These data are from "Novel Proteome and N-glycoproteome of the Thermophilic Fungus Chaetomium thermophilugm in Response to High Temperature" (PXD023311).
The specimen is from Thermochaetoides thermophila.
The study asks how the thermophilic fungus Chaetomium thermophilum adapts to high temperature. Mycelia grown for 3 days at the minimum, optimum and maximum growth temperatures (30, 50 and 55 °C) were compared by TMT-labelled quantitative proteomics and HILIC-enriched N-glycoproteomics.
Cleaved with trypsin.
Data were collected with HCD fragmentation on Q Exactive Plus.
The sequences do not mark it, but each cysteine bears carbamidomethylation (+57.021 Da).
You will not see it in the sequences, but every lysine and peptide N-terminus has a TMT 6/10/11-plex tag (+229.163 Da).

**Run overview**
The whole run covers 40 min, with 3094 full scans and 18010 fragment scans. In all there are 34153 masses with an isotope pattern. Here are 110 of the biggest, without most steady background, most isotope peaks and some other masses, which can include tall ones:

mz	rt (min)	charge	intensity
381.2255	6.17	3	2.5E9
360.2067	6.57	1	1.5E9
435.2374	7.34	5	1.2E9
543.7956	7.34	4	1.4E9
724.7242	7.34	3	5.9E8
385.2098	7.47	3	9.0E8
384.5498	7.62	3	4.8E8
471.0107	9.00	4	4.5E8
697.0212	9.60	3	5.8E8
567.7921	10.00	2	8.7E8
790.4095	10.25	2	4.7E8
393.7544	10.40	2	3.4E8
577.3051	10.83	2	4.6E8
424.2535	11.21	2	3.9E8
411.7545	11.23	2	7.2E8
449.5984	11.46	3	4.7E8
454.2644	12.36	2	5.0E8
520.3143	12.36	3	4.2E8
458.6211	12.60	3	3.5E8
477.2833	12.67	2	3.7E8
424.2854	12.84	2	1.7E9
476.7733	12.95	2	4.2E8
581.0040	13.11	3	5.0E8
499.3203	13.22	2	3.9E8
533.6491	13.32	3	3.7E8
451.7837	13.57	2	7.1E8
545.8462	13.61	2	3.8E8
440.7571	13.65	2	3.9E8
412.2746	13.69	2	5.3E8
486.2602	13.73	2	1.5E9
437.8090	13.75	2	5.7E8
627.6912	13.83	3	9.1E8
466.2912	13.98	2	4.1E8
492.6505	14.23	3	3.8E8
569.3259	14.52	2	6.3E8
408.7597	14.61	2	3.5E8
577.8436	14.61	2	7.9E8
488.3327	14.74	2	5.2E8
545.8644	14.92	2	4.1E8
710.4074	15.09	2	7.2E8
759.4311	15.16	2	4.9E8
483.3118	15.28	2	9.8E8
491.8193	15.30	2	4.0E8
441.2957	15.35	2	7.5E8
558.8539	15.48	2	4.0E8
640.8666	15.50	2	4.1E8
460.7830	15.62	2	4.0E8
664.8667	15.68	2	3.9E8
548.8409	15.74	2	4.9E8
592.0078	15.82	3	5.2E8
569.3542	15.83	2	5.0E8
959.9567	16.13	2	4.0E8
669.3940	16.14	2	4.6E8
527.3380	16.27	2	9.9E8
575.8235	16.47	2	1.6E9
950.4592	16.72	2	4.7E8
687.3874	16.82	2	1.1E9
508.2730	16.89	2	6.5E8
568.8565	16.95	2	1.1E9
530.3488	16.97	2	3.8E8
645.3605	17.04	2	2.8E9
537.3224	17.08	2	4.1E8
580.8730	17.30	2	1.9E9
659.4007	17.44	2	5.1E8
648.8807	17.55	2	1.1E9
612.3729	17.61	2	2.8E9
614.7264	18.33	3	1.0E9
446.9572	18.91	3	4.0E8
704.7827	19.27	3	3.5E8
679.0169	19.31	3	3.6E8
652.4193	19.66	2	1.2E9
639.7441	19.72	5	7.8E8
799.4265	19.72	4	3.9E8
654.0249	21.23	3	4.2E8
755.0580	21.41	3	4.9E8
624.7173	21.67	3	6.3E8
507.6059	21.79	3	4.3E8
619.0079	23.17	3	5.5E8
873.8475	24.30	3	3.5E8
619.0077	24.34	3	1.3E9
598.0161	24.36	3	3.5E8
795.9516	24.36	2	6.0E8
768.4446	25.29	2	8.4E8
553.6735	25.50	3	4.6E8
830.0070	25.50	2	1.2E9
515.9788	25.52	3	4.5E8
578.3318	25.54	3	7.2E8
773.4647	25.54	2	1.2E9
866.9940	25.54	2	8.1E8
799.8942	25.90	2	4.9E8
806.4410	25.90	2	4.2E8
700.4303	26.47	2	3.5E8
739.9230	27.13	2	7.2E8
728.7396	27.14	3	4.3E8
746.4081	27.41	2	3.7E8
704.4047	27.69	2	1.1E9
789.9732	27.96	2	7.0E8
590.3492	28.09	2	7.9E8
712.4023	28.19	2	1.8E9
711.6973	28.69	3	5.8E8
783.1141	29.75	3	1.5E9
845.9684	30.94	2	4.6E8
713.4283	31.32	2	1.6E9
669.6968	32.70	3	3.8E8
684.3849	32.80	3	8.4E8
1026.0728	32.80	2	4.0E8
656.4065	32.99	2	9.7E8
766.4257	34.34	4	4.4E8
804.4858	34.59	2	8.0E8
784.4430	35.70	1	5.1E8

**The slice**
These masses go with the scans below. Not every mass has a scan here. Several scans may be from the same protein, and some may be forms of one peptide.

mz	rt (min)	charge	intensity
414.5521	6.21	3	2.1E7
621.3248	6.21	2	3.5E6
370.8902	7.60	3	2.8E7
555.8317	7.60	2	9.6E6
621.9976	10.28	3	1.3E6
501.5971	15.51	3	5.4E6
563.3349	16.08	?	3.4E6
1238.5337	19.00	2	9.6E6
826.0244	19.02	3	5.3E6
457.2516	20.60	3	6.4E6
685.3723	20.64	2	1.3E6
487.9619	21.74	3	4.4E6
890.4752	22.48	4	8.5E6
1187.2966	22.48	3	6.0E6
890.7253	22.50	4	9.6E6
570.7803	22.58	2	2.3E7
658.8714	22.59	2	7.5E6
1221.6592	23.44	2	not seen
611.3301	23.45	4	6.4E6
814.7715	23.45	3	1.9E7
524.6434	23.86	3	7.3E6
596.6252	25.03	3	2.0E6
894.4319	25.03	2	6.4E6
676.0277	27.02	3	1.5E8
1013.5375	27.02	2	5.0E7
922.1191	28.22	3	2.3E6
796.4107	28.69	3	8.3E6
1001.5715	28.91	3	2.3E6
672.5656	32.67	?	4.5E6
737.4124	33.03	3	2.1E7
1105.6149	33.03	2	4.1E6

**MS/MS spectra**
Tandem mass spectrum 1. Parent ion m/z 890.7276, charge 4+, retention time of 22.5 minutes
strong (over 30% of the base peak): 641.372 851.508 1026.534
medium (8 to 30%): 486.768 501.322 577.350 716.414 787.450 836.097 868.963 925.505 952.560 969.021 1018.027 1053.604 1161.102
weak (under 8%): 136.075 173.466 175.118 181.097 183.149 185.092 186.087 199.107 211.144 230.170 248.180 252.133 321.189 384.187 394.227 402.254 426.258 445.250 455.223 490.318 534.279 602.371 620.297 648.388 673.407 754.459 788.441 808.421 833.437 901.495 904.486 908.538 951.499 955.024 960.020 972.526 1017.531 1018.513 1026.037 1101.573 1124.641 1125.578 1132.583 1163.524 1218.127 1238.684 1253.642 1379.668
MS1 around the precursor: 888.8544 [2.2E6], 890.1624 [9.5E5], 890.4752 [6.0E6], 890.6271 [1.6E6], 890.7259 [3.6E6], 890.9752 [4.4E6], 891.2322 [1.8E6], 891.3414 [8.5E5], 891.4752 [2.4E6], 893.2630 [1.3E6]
Possible peptides:
1) TAVTNANAEYDKLSDPTANATTPLPVQAAR selected as M+1 [99%]
From: CID domain-containing protein (CTHT_0067800, G0SGW4, Chaetomium thermophilum)
Fragment annotation:
y1+: 175.118
y4+: 445.250
y6+: 641.372
y6++: 321.189
y7+: 754.459
y8+: 851.508
y8++: 426.258
y9+: 952.560
y10+: 1053.604
y11+: 1124.641
y12+: 1238.684
b2+: 402.254
b3+: 501.322
b4+: 602.371
b5+: 716.414
b6+: 787.450
b7+: 901.495
b8+: 972.526
b9+: 1101.573
b11+: 1379.668
b12++: 868.963
b13++: 925.505
b14++: 969.021
b15++: 1026.534
b17++: 1125.578
b18++: 1161.102
b19++: 1218.127
b20++: 1253.642
b14-H2O++: 960.020
b15-H2O++: 1017.531
b15-NH3++: 1018.027
PT-H2O internal: 181.097
PL-CO internal: 183.149
NA internal: 186.087
PT internal: 199.107
PL internal: 211.144
PTAN internal: 384.187
PTANA internal: 455.223
DKLS internal: 673.407
Y immonium: 136.075
tag ion: 230.170

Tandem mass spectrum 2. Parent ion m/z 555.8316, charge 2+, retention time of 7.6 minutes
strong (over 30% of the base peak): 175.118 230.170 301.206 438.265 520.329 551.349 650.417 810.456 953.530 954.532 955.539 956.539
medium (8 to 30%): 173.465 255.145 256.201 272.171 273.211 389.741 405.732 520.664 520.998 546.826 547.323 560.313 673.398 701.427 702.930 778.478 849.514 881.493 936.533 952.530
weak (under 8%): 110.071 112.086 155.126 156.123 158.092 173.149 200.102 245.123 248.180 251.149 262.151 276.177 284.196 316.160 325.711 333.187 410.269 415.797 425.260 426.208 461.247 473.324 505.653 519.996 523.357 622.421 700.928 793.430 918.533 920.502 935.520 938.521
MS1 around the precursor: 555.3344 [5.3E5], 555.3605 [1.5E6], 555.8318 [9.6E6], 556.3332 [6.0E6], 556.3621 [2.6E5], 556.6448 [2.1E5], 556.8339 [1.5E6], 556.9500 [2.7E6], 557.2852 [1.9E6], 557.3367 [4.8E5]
Possible peptides:
1) AHLVQASR [99%]
From: Endocytosis protein 3 (CTHT_0038390, G0S8K3, Chaetomium thermophilum)
Fragment annotation:
y1+: 175.118
y2+: 262.151
y3+: 333.187
y4+: 461.247
y5+: 560.313
y6+: 673.398
y7+: 810.456
y7++: 405.732
b1+: 301.206
b2+: 438.265
b3+: 551.349
b4+: 650.417
b4++: 325.711
b5+: 778.478
b5++: 389.741
b6+: 849.514
b6++: 425.260
y1-NH3+: 158.092
y2-NH3+: 245.123
y3-NH3+: 316.160
y7-NH3+: 793.430
b7-H2O+: 918.533
a1+: 273.211
a2+: 410.269
a3+: 523.357
a4+: 622.421
parent-H2O++: 546.826
parent-NH3++: 547.323
QA internal: 200.102
HL internal: 251.149
H immonium: 110.071
R-NH3 immonium: 112.086
tag ion: 230.170

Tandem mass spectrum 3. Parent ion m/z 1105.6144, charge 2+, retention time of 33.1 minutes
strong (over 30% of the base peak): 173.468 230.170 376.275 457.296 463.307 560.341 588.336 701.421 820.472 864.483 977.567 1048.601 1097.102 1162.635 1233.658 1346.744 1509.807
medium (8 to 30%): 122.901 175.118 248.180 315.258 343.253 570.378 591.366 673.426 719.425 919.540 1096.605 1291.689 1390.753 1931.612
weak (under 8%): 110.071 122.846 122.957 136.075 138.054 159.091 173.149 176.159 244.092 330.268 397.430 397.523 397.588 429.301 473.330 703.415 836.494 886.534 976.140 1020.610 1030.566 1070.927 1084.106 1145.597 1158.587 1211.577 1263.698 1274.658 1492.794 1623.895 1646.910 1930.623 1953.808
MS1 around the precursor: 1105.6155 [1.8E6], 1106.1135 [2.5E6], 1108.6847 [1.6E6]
Possible peptides:
1) LNMIYLANEVTQQSK [99%]
From: CID domain-containing protein (CTHT_0067800, G0SGW4, Chaetomium thermophilum)
Fragment annotation:
y1+: 376.275
y2+: 463.307
y3+: 591.366
y4+: 719.425
y5+: 820.472
y6+: 919.540
y9+: 1233.658
y10+: 1346.744
y11+: 1509.807
b1+: 343.253
b2+: 457.296
b3+: 588.336
b4+: 701.421
b5+: 864.483
b6+: 977.567
b7+: 1048.601
b9+: 1291.689
b10+: 1390.753
y7-H2O+: 1030.566
y8-NH3+: 1145.597
y11-NH3+: 1492.794
b9-NH3+: 1274.658
a1+: 315.258
a2+: 429.301
a3+: 560.341
a4+: 673.426
a5+: 836.494
a7+: 1020.610
a9+: 1263.698
parent-H2O++: 1096.605
parent-NH3++: 1097.102
NE internal: 244.092
Y immonium: 136.075
tag ion: 230.170

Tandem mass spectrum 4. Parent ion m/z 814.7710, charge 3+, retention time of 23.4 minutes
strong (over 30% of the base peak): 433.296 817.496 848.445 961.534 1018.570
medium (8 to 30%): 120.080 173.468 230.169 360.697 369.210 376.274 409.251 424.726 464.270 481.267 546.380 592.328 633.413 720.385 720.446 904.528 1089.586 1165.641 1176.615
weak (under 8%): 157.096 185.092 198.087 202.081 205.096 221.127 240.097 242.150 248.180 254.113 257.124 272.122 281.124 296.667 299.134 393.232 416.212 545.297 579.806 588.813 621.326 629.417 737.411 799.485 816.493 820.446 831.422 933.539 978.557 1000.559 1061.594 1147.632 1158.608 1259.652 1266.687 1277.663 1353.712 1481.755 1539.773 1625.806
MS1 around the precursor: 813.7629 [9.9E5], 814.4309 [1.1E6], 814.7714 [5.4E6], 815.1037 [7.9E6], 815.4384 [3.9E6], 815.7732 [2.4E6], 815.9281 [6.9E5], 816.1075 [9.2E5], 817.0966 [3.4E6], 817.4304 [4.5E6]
Possible peptides:
1) YAQQQLQSTFGGSPSSLGK [99%]
From: Putative heat shock protein (CTHT_0042100, G0SAF6, Chaetomium thermophilum)
Fragment annotation:
y1+: 376.274
y2+: 433.296
y3+: 546.380
y4+: 633.413
y5+: 720.446
y6+: 817.496
y6++: 409.251
y7+: 904.528
y9+: 1018.570
y10+: 1165.641
y11+: 1266.687
y12+: 1353.712
b1+: 393.232
b2+: 464.270
b3+: 592.328
b4+: 720.385
b5+: 848.445
b6+: 961.534
b7+: 1089.586
b8+: 1176.615
b9+: 1277.663
b11+: 1481.755
b13+: 1625.806
y6-H2O+: 799.485
y9-H2O+: 1000.559
y10-H2O+: 1147.632
b5-NH3+: 831.422
b8-H2O+: 1158.608
b9-H2O+: 1259.652
a5+: 820.446
a6+: 933.539
a7+: 1061.594
SP-CO internal: 157.096
SP internal: 185.092
GGS internal: 202.081
FG internal: 205.096
QL internal: 242.150
SPS-H2O internal: 254.113
QQ internal: 257.124
SPS internal: 272.122
GGSP internal: 299.134
F immonium: 120.080
tag ion: 230.169

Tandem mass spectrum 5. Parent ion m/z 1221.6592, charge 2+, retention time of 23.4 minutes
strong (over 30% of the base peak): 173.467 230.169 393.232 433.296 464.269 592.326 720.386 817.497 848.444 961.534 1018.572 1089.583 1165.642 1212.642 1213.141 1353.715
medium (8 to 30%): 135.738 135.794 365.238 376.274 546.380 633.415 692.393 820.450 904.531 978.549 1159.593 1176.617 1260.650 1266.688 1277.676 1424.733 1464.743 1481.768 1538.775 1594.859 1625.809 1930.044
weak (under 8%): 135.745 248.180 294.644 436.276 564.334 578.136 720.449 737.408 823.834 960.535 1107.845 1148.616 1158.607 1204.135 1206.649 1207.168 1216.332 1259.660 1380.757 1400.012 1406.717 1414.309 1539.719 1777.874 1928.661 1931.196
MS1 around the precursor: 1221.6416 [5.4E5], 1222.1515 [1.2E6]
Same neutral mass as scan 4, at another charge and at about the same time. Shared peaks include scan 4's y4+, y5+, y6+, y7+, y9+, y10+, y11+ and y12+.
Possible peptides:
1) YAQQQLQSTFGGSPSSLGK [90%]
From: Putative heat shock protein (CTHT_0042100, G0SAF6, Chaetomium thermophilum)
Fragment annotation:
y1+: 376.274
y2+: 433.296
y3+: 546.380
y4+: 633.415
y5+: 720.449
y6+: 817.497
y7+: 904.531
y9+: 1018.572
y10+: 1165.642
y11+: 1266.688
y12+: 1353.715
y14+: 1594.859
b1+: 393.232
b2+: 464.269
b3+: 592.326
b4+: 720.386
b5+: 848.444
b6+: 961.534
b7+: 1089.583
b8+: 1176.617
b9+: 1277.676
b10+: 1424.733
b11+: 1481.768
b12+: 1538.775
b13+: 1625.809
y10-NH3+: 1148.616
b8-H2O+: 1158.607
b8-NH3+: 1159.593
b9-H2O+: 1259.660
b9-NH3+: 1260.650
b10-H2O+: 1406.717
a1+: 365.238
a2+: 436.276
a3+: 564.334
a4+: 692.393
a5+: 820.450
parent-H2O++: 1212.642
parent-NH3++: 1213.141
tag ion: 230.169

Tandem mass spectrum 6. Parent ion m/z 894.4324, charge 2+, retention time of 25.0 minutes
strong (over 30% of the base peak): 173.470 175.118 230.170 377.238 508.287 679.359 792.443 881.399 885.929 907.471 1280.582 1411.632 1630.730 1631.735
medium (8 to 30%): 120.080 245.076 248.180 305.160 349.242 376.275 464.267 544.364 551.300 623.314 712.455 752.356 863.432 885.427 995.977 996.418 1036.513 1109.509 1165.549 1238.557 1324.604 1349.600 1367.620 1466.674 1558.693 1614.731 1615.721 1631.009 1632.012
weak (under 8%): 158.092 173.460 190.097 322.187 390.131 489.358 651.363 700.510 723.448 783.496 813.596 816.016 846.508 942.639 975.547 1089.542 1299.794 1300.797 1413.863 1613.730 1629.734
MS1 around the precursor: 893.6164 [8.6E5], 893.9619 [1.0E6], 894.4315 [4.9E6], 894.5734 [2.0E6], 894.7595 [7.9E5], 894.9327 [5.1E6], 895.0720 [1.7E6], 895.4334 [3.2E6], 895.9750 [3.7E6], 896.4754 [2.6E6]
Possible peptides:
1) FSSQIDEEDSVFR [99%]
From: Zinc finger domain-containing protein (CTHT_0050240, G0SBH0, Chaetomium thermophilum)
Fragment annotation:
y1+: 175.118
y2+: 322.187
y4+: 508.287
y5+: 623.314
y6+: 752.356
y7+: 881.399
y8+: 996.418
y9+: 1109.509
y11+: 1324.604
y12+: 1411.632
b1+: 377.238
b2+: 464.267
b3+: 551.300
b4+: 679.359
b5+: 792.443
b6+: 907.471
b7+: 1036.513
b8+: 1165.549
b9+: 1280.582
b10+: 1367.620
b11+: 1466.674
y1-NH3+: 158.092
y2-NH3+: 305.160
b10-H2O+: 1349.600
a1+: 349.242
a4+: 651.363
parent-H2O++: 885.427
parent-NH3++: 885.929
DE internal: 245.076
F immonium: 120.080
tag ion: 230.170
Looks chimeric with: IKLEVEELK, 2+, precursor 894.57. Ions: y1+ 376.275, y2+ 489.358, b2+ 700.510, b3+ 813.596, y5+ 846.508, b4+ 942.639, y6+ 975.547, b7+ 1299.794

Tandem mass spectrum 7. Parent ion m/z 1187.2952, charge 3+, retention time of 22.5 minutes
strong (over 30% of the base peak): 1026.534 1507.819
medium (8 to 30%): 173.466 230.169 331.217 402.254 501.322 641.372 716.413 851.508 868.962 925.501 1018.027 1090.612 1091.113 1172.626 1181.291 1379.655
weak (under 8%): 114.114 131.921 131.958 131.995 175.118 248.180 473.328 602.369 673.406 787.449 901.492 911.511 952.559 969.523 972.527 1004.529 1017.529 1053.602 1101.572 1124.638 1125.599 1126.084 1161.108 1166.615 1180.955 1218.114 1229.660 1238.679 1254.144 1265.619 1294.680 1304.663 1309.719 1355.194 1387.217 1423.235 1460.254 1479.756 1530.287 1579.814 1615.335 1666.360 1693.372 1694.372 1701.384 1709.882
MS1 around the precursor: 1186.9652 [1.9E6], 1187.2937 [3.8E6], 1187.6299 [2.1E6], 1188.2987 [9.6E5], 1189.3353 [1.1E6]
Possible peptides:
1) TAVTNANAEYDKLSDPTANATTPLPVQAAR selected as M+1 [99%]
From: CID domain-containing protein (CTHT_0067800, G0SGW4, Chaetomium thermophilum)
Fragment annotation:
y1+: 175.118
y6+: 641.372
y8+: 851.508
y9+: 952.559
y10+: 1053.602
y11+: 1124.638
y12+: 1238.679
y13+: 1309.719
y15+: 1507.819
y17+: 1709.882
y19++: 1090.612
y21++: 1229.660
b1+: 331.217
b2+: 402.254
b3+: 501.322
b4+: 602.369
b5+: 716.413
b6+: 787.449
b7+: 901.492
b8+: 972.527
b9+: 1101.572
b11+: 1379.655
b12++: 868.962
b13++: 925.501
b15++: 1026.534
b18++: 1161.108
b19++: 1218.114
b15-H2O++: 1017.529
b15-NH3++: 1018.027
a3+: 473.328
parent-H2O+++: 1180.955
parent-NH3+++: 1181.291
DKLS internal: 673.406
tag ion: 230.169
y19++ 13C: 1091.113

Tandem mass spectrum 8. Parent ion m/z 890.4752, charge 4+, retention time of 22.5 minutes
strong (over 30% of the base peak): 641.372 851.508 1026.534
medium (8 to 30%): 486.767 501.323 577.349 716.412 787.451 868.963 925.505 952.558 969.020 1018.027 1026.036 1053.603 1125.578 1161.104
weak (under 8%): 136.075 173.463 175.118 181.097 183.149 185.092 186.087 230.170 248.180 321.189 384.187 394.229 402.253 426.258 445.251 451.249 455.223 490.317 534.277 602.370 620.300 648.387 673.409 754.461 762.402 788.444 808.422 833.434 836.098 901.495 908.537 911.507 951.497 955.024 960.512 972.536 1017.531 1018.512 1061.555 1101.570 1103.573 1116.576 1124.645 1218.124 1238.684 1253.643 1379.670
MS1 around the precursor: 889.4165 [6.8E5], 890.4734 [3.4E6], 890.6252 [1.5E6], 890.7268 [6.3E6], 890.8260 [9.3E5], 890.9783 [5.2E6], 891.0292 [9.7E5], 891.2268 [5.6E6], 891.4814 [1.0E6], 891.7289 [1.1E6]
Possible peptides:
1) TAVTNANAEYDKLSDPTANATTPLPVQAAR [99%]
From: CID domain-containing protein (CTHT_0067800, G0SGW4, Chaetomium thermophilum)
Fragment annotation:
y1+: 175.118
y4+: 445.251
y6+: 641.372
y6++: 321.189
y7+: 754.461
y8+: 851.508
y8++: 426.258
y9+: 952.558
y10+: 1053.603
y11+: 1124.645
y12+: 1238.684
b2+: 402.253
b3+: 501.323
b4+: 602.370
b5+: 716.412
b6+: 787.451
b7+: 901.495
b8+: 972.536
b9+: 1101.570
b11+: 1379.670
b12++: 868.963
b13++: 925.505
b14++: 969.020
b15++: 1026.534
b17++: 1125.578
b18++: 1161.104
b19++: 1218.124
b20++: 1253.643
b14-NH3++: 960.512
b15-H2O++: 1017.531
b15-NH3++: 1018.027
b17-H2O++: 1116.576
NA internal: 186.087
PTAN internal: 384.187
PTANA internal: 455.223
DKLS internal: 673.409
Y immonium: 136.075
tag ion: 230.170

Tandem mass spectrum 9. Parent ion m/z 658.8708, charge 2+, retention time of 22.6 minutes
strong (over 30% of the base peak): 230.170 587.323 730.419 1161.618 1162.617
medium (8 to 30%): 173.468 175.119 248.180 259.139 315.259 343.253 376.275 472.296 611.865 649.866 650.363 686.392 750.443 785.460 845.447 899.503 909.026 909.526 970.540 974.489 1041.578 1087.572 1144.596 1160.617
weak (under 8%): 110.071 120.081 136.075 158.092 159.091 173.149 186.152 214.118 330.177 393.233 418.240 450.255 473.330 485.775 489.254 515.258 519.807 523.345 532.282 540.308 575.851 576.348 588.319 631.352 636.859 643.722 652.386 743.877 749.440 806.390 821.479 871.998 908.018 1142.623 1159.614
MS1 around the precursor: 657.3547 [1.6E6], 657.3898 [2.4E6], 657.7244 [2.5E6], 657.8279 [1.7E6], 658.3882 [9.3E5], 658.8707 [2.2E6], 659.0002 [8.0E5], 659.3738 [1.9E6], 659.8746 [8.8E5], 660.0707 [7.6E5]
Possible peptides:
1) LEDVVNAATR [99%]
From: NAD(P)-binding protein (CTHT_0014720, G0S1T2, Chaetomium thermophilum)
Fragment annotation:
y1+: 175.119
y4+: 418.240
y5+: 532.282
y6+: 631.352
y7+: 730.419
y8+: 845.447
y9+: 974.489
b1+: 343.253
b2+: 472.296
b3+: 587.323
b4+: 686.392
b5+: 785.460
b6+: 899.503
b7+: 970.540
b8+: 1041.578
b9+: 1142.623
y1-NH3+: 158.092
y2-NH3+: 259.139
y3-NH3+: 330.177
y5-NH3+: 515.258
a1+: 315.259
parent-H2O++: 649.866
parent-NH3++: 650.363
VN internal: 214.118
tag ion: 230.170

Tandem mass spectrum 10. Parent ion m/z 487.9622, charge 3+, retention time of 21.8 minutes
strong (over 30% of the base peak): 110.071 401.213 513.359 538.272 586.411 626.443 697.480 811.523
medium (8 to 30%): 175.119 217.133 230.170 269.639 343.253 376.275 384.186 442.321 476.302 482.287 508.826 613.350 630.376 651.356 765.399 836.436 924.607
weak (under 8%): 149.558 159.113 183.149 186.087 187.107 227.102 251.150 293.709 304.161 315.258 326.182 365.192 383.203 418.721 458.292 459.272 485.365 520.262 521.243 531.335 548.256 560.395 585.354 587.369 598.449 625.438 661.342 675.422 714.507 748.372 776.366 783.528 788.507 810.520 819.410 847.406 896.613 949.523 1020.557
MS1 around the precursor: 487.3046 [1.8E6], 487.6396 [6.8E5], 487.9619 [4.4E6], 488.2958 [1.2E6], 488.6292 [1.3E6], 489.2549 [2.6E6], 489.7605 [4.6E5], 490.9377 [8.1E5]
Possible peptides:
1) IVALANLHPER [99%]
From: Diphthine--ammonia ligase (CTHT_0009350, G0S0A7, Chaetomium thermophilum)
Fragment annotation:
y1+: 175.119
y2+: 304.161
y3+: 401.213
y4+: 538.272
y4++: 269.639
y5+: 651.356
y5++: 326.182
y6+: 765.399
y6++: 383.203
y7+: 836.436
y7++: 418.721
y8+: 949.523
y9+: 1020.557
b1+: 343.253
b2+: 442.321
b3+: 513.359
b4+: 626.443
b5+: 697.480
b6+: 811.523
b7+: 924.607
b8++: 531.335
y3-NH3+: 384.186
y4-H2O+: 520.262
y4-NH3+: 521.243
y6-NH3+: 748.372
y7-NH3+: 819.410
a1+: 315.258
a3+: 485.365
a4+: 598.449
a6+: 783.528
a7+: 896.613
parent-NH3+++: 482.287
AN internal: 186.087
PE internal: 227.102
LH internal: 251.150
NLH internal: 365.192
H immonium: 110.071
tag ion: 230.170

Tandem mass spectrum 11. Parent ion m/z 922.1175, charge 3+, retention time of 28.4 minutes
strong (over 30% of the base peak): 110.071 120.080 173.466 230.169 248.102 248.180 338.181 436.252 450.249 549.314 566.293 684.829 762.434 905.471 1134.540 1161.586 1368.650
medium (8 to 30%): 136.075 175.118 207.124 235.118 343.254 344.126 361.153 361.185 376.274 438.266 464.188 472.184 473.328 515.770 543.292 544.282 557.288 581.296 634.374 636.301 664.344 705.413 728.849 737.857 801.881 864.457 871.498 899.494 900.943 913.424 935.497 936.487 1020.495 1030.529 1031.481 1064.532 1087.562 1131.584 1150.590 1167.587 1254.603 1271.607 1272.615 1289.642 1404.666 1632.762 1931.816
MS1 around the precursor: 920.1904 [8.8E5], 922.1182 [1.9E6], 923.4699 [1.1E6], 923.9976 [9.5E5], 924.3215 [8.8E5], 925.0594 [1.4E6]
Possible peptides:
1) IYQAGHMTPMDQPEASLDFLNR selected as M+1 [99%]
From: Carboxypeptidase (CTHT_0026440, G0S6J5, Chaetomium thermophilum)
Fragment annotation:
y1+: 175.118
y4+: 549.314
y5+: 664.344
y7+: 864.457
y8+: 935.497
y9+: 1064.532
y10+: 1161.586
y10++: 581.296
y11+: 1289.642
y12+: 1404.666
y14+: 1632.762
b1+: 343.254
b3+: 634.374
b4+: 705.413
b5+: 762.434
b6+: 899.494
b6++: 450.249
b7+: 1030.529
b7++: 515.770
b8+: 1131.584
b8++: 566.293
b11++: 737.857
b12++: 801.881
y11-NH3+: 1272.615
b8-H2O++: 557.288
b11-H2O++: 728.849
a6+: 871.498
PMD internal: 344.126
PMDQ internal: 472.184
H immonium: 110.071
F immonium: 120.080
Y immonium: 136.075
tag ion: 230.169

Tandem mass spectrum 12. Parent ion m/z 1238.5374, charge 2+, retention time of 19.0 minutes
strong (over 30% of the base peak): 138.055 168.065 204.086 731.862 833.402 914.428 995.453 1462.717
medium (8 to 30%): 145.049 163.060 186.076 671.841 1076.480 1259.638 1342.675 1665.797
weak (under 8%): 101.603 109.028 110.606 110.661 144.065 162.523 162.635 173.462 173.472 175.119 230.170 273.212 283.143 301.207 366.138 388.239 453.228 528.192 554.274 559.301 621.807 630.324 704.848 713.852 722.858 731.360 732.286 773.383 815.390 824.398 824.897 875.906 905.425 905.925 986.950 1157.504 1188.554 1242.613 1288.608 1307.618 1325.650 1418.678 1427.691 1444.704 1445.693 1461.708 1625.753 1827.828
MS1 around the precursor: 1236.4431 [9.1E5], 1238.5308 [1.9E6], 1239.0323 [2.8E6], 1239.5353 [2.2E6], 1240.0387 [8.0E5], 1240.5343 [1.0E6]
Possible peptides:
1) ASGN(HexNAc2Hex5)FTFMR [90%]
From: Carboxypeptidase (CTHT_0026440, G0S6J5, Chaetomium thermophilum)
Fragment annotation:
y1+: 175.119
y3+: 453.228
y4+: 554.274
y6+: 815.390
b1+: 301.207
b2+: 388.239
b4+: 559.301
a1+: 273.212
HexNAc fragment oxonium: 138.055
HexNAc fragment oxonium: 144.065
HexNAc-2H2O oxonium: 168.065
HexNAc-H2O oxonium: 186.076
HexNAc oxonium: 204.086
HexHexNAc oxonium: 366.138
Hex2HexNAc oxonium: 528.192
Y0++: 630.324
Y1++: 731.862
Y2++: 833.402
Y3++: 914.428
Y4++: 995.453
Y5++: 1076.480
Y0+: 1259.638
Y1+: 1462.717
Y2+: 1665.797
tag ion: 230.170

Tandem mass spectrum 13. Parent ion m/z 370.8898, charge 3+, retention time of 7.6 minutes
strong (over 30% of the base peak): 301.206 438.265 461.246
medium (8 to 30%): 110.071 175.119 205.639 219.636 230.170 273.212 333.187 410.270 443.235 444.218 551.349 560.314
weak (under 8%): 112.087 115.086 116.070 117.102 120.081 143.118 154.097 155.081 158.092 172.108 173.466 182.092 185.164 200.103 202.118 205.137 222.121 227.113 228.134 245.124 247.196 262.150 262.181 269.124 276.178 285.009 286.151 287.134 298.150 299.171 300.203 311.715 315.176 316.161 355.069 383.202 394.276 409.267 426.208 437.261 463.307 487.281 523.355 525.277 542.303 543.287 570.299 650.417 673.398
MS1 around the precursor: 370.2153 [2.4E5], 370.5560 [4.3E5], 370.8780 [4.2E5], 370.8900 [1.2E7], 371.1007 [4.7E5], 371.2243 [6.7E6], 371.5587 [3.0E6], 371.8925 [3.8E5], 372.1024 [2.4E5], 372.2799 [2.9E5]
The same neutral mass as scan 2, at another charge and at about the same time. Recurring here: scan 2's b3+, b4+, y1+, y2+, y3+, y4+, y5+ and y6+.
Possible peptides:
1) AHLVQASR [99%]
From: Endocytosis protein 3 (CTHT_0038390, G0S8K3, Chaetomium thermophilum)
Fragment annotation:
y1+: 175.119
y2+: 262.150
y3+: 333.187
y4+: 461.246
y5+: 560.314
y6+: 673.398
b1+: 301.206
b2+: 438.265
b2++: 219.636
b3+: 551.349
b3++: 276.178
b4+: 650.417
y1-NH3+: 158.092
y2-NH3+: 245.124
y3-H2O+: 315.176
y3-NH3+: 316.161
y4-H2O+: 443.235
y4-NH3+: 444.218
y4-H2O++: 222.121
y5-H2O+: 542.303
y5-NH3+: 543.287
a1+: 273.212
a2+: 410.270
a3+: 523.355
QA-CO internal: 172.108
QA internal: 200.103
VQ internal: 228.134
QAS-H2O internal: 269.124
QAS internal: 287.134
VQA internal: 299.171
H immonium: 110.071
R-NH3 immonium: 112.087
tag ion: 230.170

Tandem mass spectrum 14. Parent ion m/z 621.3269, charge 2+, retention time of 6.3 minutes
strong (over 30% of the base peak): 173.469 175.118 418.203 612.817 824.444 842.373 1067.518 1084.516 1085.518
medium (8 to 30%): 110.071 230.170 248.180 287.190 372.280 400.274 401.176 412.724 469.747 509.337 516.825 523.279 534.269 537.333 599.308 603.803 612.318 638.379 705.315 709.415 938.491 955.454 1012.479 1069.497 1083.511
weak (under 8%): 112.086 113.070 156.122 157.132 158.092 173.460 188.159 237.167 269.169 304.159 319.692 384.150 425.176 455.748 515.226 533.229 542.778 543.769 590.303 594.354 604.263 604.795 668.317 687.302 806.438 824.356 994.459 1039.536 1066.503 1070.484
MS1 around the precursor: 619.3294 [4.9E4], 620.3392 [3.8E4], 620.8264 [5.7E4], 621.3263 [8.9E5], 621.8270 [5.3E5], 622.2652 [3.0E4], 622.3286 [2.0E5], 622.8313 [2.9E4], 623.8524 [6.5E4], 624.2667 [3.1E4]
Possible peptides:
1) GIHTADNER [99%]
From: Modin (CTHT_0021150, G0S8B5, Chaetomium thermophilum)
Fragment annotation:
y1+: 175.118
y2+: 304.159
y3+: 418.203
y4+: 533.229
y5+: 604.263
y6+: 705.315
y7+: 842.373
y8+: 955.454
b1+: 287.190
b2+: 400.274
b3+: 537.333
b4+: 638.379
b4++: 319.692
b5+: 709.415
b6+: 824.444
b6++: 412.724
b7+: 938.491
b7++: 469.747
b8+: 1067.518
b8++: 534.269
y1-NH3+: 158.092
y3-NH3+: 401.176
y6-H2O+: 687.302
y7-H2O+: 824.356
b6-H2O+: 806.438
a2+: 372.280
a3+: 509.337
a8+: 1039.536
parent-H2O++: 612.318
parent-NH3++: 612.817
HTAD internal: 425.176
H immonium: 110.071
R-NH3 immonium: 112.086
tag ion: 230.170

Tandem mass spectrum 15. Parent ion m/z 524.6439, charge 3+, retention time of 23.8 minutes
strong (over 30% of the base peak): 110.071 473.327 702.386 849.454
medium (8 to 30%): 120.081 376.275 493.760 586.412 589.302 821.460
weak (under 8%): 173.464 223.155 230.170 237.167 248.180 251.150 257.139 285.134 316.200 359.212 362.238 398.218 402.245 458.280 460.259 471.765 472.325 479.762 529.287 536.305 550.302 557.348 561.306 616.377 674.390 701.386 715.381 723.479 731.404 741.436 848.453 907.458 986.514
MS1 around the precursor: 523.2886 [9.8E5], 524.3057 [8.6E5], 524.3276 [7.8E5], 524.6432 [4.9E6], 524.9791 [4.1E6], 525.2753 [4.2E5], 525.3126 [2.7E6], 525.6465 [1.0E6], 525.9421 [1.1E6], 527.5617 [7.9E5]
Possible peptides:
1) ETELFHLPK [99%]
From: Glutamine-dependent NAD(+) synthetase (CTHT_0066730, G0SGL2, Chaetomium thermophilum)
Fragment annotation:
y1+: 376.275
y2+: 473.327
y2++: 237.167
y3+: 586.412
y4++: 362.238
b1+: 359.212
b2+: 460.259
b3+: 589.302
b4+: 702.386
b5+: 849.454
b6+: 986.514
b6++: 493.760
b7++: 550.302
a3+: 561.306
a4+: 674.390
a5+: 821.460
HL-CO internal: 223.155
HL internal: 251.150
FH-CO internal: 257.139
FH internal: 285.134
LFH internal: 398.218
H immonium: 110.071
F immonium: 120.081
tag ion: 230.170

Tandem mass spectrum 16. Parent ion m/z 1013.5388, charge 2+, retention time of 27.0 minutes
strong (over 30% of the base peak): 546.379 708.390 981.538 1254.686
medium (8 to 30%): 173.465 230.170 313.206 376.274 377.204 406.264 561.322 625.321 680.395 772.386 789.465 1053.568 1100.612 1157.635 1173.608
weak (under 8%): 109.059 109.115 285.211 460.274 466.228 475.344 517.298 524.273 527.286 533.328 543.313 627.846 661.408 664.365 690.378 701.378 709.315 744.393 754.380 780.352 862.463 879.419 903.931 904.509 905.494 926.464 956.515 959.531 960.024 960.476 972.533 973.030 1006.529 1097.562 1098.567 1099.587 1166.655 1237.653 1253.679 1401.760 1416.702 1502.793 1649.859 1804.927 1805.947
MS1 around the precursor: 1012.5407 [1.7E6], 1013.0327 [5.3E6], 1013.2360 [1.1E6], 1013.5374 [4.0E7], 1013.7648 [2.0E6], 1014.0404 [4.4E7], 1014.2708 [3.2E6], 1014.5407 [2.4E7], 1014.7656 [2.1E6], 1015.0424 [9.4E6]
Possible peptides:
1) M(ox)FTFPGPVDQDAVK [99%]
From: Putative heat shock protein (CTHT_0042100, G0SAF6, Chaetomium thermophilum)
Fragment annotation:
y1+: 376.274
y2+: 475.344
y3+: 546.379
y4+: 661.408
y5+: 789.465
y8+: 1100.612
y9+: 1157.635
y10+: 1254.686
y10++: 627.846
y11+: 1401.760
y11++: 701.378
y12+: 1502.793
y13+: 1649.859
b1+: 377.204
b2+: 524.273
b3+: 625.321
b4+: 772.386
b6+: 926.464
y10-NH3+: 1237.653
b2-CH4SO+: 460.274
b3-CH4SO+: 561.322
b4-CH4SO+: 708.390
b4-H2O+: 754.380
b6-CH4SO+: 862.463
b9-CH4SO+: 1173.608
b11-CH4SO+: 1416.702
a4+: 744.393
parent-CH4SO++: 981.538
PGPVD internal: 466.228
tag ion: 230.170

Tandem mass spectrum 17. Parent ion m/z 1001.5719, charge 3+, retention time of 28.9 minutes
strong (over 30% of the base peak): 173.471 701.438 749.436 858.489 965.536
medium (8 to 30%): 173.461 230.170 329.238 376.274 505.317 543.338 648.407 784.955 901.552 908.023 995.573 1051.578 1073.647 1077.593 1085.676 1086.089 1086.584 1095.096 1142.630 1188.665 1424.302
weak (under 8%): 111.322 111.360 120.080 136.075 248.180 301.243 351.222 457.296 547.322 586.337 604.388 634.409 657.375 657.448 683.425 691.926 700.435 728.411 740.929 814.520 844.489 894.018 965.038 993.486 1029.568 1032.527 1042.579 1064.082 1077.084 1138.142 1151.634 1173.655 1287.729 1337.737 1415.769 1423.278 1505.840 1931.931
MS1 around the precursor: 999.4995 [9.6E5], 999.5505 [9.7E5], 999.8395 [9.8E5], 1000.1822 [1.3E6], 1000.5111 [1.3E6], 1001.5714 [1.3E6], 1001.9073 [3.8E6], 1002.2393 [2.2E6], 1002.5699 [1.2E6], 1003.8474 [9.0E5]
Possible peptides:
1) VQEAAKPISDAFVDATSIPVEK [99%]
From: Carboxypeptidase (CTHT_0026440, G0S6J5, Chaetomium thermophilum)
Fragment annotation:
y1+: 376.274
y2+: 505.317
y3+: 604.388
y4+: 701.438
y4++: 351.222
y5+: 814.520
y6+: 901.552
y8+: 1073.647
y9+: 1188.665
y10+: 1287.729
y12+: 1505.840
y17++: 1138.142
y21++: 1337.737
b1+: 329.238
b2+: 457.296
b3+: 586.337
b4+: 657.375
b5+: 728.411
b6+: 1085.676
b6++: 543.338
b8++: 648.407
b9++: 691.926
b10++: 749.436
b11++: 784.955
b12++: 858.489
b13++: 908.023
b14++: 965.536
b16++: 1051.578
b17++: 1095.096
b18++: 1151.634
y4-H2O+: 683.425
b10-NH3++: 740.929
b16-H2O++: 1042.579
b17-H2O++: 1086.089
b17-NH3++: 1086.584
b18-H2O++: 1142.630
a1+: 301.243
parent-H2O+++: 995.573
F immonium: 120.080
tag ion: 230.170

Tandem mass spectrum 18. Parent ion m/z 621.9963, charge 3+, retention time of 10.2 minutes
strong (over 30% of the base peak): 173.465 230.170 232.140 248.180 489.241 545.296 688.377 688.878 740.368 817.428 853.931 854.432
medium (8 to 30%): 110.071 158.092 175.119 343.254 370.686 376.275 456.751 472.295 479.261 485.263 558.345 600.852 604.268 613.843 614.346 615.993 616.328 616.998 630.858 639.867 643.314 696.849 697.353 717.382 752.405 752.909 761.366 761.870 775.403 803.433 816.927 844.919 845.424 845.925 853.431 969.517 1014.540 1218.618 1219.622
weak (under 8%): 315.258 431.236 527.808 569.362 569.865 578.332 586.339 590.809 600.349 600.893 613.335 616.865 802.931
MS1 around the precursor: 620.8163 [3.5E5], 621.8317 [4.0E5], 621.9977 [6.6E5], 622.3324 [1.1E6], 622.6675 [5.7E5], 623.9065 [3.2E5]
Possible peptides:
1) IESTDKGAN(deam)GAEGR [99%]
From: Putative heat shock protein (CTHT_0042100, G0SAF6, Chaetomium thermophilum)
Fragment annotation:
y1+: 175.119
y2+: 232.140
y5+: 489.241
y6+: 604.268
y9++: 545.296
y12++: 696.849
y13++: 761.366
b1+: 343.254
b2+: 472.295
b5+: 775.403
b8++: 630.858
b9++: 688.377
b11++: 752.405
b12++: 816.927
y1-NH3+: 158.092
b7-H2O++: 586.339
a1+: 315.258
parent-H2O+++: 615.993
tag ion: 230.170
parent-H2O+++ 13C: 616.328
b9++ 13C: 688.878
y12++ 13C: 697.353
b11++ 13C: 752.909
y13++ 13C: 761.870
b12++ 13C: 817.428

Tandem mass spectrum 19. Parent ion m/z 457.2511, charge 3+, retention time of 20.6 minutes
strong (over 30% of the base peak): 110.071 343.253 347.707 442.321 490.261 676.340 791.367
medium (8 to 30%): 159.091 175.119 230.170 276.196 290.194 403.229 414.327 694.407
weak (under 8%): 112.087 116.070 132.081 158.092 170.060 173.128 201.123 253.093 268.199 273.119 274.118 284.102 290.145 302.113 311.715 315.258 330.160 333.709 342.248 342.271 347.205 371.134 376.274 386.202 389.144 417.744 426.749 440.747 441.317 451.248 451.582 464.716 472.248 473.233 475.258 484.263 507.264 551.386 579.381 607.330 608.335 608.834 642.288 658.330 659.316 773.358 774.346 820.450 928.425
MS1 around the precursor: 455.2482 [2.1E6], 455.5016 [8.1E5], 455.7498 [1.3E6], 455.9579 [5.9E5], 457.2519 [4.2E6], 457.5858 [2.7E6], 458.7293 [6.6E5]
Possible peptides:
1) LVHDWSLDR [99%]
From: Glutamine-dependent NAD(+) synthetase (CTHT_0066730, G0SGL2, Chaetomium thermophilum)
Fragment annotation:
y1+: 175.119
y2+: 290.145
y3+: 403.229
y4+: 490.261
y5+: 676.340
y6+: 791.367
y7+: 928.425
y7++: 464.716
b1+: 343.253
b2+: 442.321
b3+: 579.381
b3++: 290.194
b4+: 694.407
b4++: 347.707
b5++: 440.747
b6++: 484.263
y1-NH3+: 158.092
y2-NH3+: 273.119
y3-NH3+: 386.202
y4-H2O+: 472.248
y4-NH3+: 473.233
y5-H2O+: 658.330
y5-NH3+: 659.316
y5-NH3++: 330.160
y6-H2O+: 773.358
y6-NH3+: 774.346
b6-H2O++: 475.258
a1+: 315.258
a2+: 414.327
a3+: 551.386
parent-H2O+++: 451.248
SL-CO internal: 173.128
SL internal: 201.123
HD internal: 253.093
WS internal: 274.118
DW internal: 302.113
DWS-H2O internal: 371.134
DWS internal: 389.144
H immonium: 110.071
R-NH3 immonium: 112.087
W immonium: 159.091
tag ion: 230.170
parent-H2O+++ 13C: 451.582

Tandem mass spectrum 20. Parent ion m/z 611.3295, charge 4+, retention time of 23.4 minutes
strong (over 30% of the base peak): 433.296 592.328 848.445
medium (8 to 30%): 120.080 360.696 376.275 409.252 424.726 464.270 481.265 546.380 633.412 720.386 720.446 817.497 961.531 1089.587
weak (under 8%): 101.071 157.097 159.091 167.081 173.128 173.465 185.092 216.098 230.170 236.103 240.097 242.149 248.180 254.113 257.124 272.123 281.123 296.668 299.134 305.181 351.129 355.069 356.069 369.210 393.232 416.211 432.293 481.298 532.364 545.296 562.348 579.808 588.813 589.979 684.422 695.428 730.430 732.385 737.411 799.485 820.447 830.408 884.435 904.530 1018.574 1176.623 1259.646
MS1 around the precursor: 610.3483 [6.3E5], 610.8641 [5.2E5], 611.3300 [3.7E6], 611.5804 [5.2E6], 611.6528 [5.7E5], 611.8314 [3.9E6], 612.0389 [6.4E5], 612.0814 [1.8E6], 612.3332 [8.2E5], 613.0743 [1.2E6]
The same neutral mass as scan 4, at another charge and at about the same time. The peaks in common include that scan's y2+, y3+, y4+, y5+, y6+, y6++, y7+ and y9+.
Possible peptides:
1) YAQQQLQSTFGGSPSSLGK [99%]
From: Putative heat shock protein (CTHT_0042100, G0SAF6, Chaetomium thermophilum)
Fragment annotation:
y1+: 376.275
y2+: 433.296
y3+: 546.380
y4+: 633.412
y5+: 720.446
y6+: 817.497
y6++: 409.252
y7+: 904.530
y9+: 1018.574
b1+: 393.232
b2+: 464.270
b3+: 592.328
b4+: 720.386
b5+: 848.445
b6+: 961.531
b7+: 1089.587
b8+: 1176.623
y6-H2O+: 799.485
y13-H2O++: 732.385
b9-H2O+: 1259.646
a5+: 820.447
SP-CO internal: 157.097
SP-H2O internal: 167.081
SP internal: 185.092
QS internal: 216.098
QL internal: 242.149
SPS-H2O internal: 254.113
QQ internal: 257.124
SPS internal: 272.123
GGSP internal: 299.134
Q immonium: 101.071
F immonium: 120.080
tag ion: 230.170

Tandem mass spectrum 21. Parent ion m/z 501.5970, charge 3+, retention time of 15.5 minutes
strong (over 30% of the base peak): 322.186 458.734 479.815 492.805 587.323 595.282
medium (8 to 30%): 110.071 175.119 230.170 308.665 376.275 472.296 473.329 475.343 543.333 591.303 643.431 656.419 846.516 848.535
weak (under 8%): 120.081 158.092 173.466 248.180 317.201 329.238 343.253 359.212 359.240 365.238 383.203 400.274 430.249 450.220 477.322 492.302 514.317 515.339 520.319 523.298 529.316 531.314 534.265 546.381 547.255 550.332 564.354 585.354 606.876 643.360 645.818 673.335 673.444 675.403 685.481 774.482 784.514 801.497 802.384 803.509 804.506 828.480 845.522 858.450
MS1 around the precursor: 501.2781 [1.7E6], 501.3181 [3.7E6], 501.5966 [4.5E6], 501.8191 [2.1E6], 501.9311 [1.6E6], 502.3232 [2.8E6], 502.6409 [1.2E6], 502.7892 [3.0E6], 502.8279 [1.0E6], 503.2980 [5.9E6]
Possible peptides:
1) LEDPERPDFR [90%]
From: Modin (CTHT_0021150, G0S8B5, Chaetomium thermophilum)
Fragment annotation:
y1+: 175.119
y2+: 322.186
y4+: 534.265
y7++: 458.734
b1+: 343.253
b2+: 472.296
b3+: 587.323
b8++: 591.303
y1-NH3+: 158.092
y5-NH3+: 673.335
y6-NH3+: 802.384
y7-NH3++: 450.220
PER internal: 383.203
PERPD internal: 595.282
F immonium: 120.081
tag ion: 230.170

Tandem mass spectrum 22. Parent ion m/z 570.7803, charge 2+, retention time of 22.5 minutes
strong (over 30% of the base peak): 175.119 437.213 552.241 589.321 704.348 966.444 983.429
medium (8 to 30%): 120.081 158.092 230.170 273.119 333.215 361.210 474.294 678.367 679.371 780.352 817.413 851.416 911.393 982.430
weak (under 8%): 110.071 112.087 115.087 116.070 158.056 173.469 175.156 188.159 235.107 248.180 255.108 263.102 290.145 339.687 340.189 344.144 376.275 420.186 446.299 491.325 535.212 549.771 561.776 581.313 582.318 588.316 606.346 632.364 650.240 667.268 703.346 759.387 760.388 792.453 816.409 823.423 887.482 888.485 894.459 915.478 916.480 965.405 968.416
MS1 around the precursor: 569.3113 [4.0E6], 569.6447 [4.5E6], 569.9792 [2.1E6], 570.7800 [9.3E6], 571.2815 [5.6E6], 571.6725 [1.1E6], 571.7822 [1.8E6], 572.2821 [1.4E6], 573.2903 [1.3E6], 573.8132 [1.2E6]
Possible peptides:
1) MLDDFDR [99%]
From: Putative heat shock protein (CTHT_0042100, G0SAF6, Chaetomium thermophilum)
Fragment annotation:
y1+: 175.119
y2+: 290.145
y3+: 437.213
y4+: 552.241
y5+: 667.268
y6+: 780.352
b1+: 361.210
b2+: 474.294
b3+: 589.321
b4+: 704.348
b5+: 851.416
b6+: 966.444
y1-NH3+: 158.092
y2-NH3+: 273.119
y3-NH3+: 420.186
y4-NH3+: 535.212
y5-NH3+: 650.240
a1+: 333.215
a2+: 446.299
a5+: 823.423
parent-H2O++: 561.776
DF-CO internal: 235.107
DF internal: 263.102
LDD internal: 344.144
R-NH3 immonium: 112.087
F immonium: 120.081
tag ion: 230.170
Looks chimeric with: LWDDGVIPPAHTR, 3+, precursor 569.31. Ions: y5+ 581.313, y6+ 678.367, b4+ 759.387, b5+ 816.409, b6+ 915.478

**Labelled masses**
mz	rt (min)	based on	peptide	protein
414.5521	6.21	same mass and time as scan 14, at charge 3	GIHTADNER	Modin (G0S8B5)
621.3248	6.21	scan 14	GIHTADNER	Modin (G0S8B5)
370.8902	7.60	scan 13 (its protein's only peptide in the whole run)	AHLVQASR	Endocytosis protein 3 (G0S8K3) (rests on one peptide)
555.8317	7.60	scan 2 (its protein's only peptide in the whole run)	AHLVQASR	Endocytosis protein 3 (G0S8K3) (rests on one peptide)
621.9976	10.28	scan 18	IESTDKGAN(deam)GAEGR	Putative heat shock protein (G0SAF6)
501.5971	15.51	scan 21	LEDPERPDFR	Modin (G0S8B5)
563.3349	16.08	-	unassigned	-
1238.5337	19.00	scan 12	ASGN(HexNAc2Hex5)FTFMR	Carboxypeptidase (G0S6J5)
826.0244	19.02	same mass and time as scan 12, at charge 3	ASGN(HexNAc2Hex5)FTFMR	Carboxypeptidase (G0S6J5)
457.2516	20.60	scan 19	LVHDWSLDR	Glutamine-dependent NAD(+) synthetase (G0SGL2)
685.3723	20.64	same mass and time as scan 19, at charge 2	LVHDWSLDR	Glutamine-dependent NAD(+) synthetase (G0SGL2)
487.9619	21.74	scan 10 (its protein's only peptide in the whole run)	IVALANLHPER	Diphthine--ammonia ligase (G0S0A7) (rests on one peptide)
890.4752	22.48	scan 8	TAVTNANAEYDKLSDPTANATTPLPVQAAR	CID domain-containing protein (G0SGW4)
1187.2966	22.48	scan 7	TAVTNANAEYDKLSDPTANATTPLPVQAAR selected as M+1	CID domain-containing protein (G0SGW4)
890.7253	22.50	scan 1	TAVTNANAEYDKLSDPTANATTPLPVQAAR selected as M+1	CID domain-containing protein (G0SGW4)
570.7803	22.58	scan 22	MLDDFDR	Putative heat shock protein (G0SAF6)
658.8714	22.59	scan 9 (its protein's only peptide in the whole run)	LEDVVNAATR	NAD(P)-binding protein (G0S1T2) (rests on one peptide)
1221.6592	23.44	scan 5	YAQQQLQSTFGGSPSSLGK	Putative heat shock protein (G0SAF6)
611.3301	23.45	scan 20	YAQQQLQSTFGGSPSSLGK	Putative heat shock protein (G0SAF6)
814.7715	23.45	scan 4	YAQQQLQSTFGGSPSSLGK	Putative heat shock protein (G0SAF6)
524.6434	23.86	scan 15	ETELFHLPK	Glutamine-dependent NAD(+) synthetase (G0SGL2)
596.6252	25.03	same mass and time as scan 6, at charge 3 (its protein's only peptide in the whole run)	FSSQIDEEDSVFR	Zinc finger domain-containing protein (G0SBH0) (rests on one peptide)
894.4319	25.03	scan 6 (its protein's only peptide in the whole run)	FSSQIDEEDSVFR	Zinc finger domain-containing protein (G0SBH0) (rests on one peptide)
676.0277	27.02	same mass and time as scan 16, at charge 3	M(ox)FTFPGPVDQDAVK	Putative heat shock protein (G0SAF6)
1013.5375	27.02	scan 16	M(ox)FTFPGPVDQDAVK	Putative heat shock protein (G0SAF6)
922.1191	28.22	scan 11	IYQAGHMTPMDQPEASLDFLNR selected as M+1	Carboxypeptidase (G0S6J5)
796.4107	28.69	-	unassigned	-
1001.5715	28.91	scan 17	VQEAAKPISDAFVDATSIPVEK	Carboxypeptidase (G0S6J5)
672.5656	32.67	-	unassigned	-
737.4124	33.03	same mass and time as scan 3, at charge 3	LNMIYLANEVTQQSK	CID domain-containing protein (G0SGW4)
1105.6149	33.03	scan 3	LNMIYLANEVTQQSK	CID domain-containing protein (G0SGW4)

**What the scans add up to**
- Scans 1, 3, 7 and 8: 2 peptides of CID domain-containing protein (CTHT_0067800, G0SGW4, Chaetomium thermophilum). These scans cover residues 56-70 and 175-204 of its 425 residues.
- Scans 4, 5, 16, 18, 20 and 22: 4 peptides of Putative heat shock protein (CTHT_0042100, G0SAF6, Chaetomium thermophilum). These scans cover residues 31-56, 120-133 and 155-168 of its 196 residues.
- Scans 11, 12 and 17: 3 peptides of Carboxypeptidase (CTHT_0026440, G0S6J5, Chaetomium thermophilum). These scans cover residues 33-54 and 515-545 of its 554 residues.
- Scans 14 and 21: 2 peptides of Modin (CTHT_0021150, G0S8B5, Chaetomium thermophilum). These scans cover residues 152-160 and 447-456 of its 824 residues.
- Scans 15 and 19: 2 peptides of Glutamine-dependent NAD(+) synthetase (CTHT_0066730, G0SGL2, Chaetomium thermophilum). These scans cover residues 137-145 and 569-577 of its 665 residues.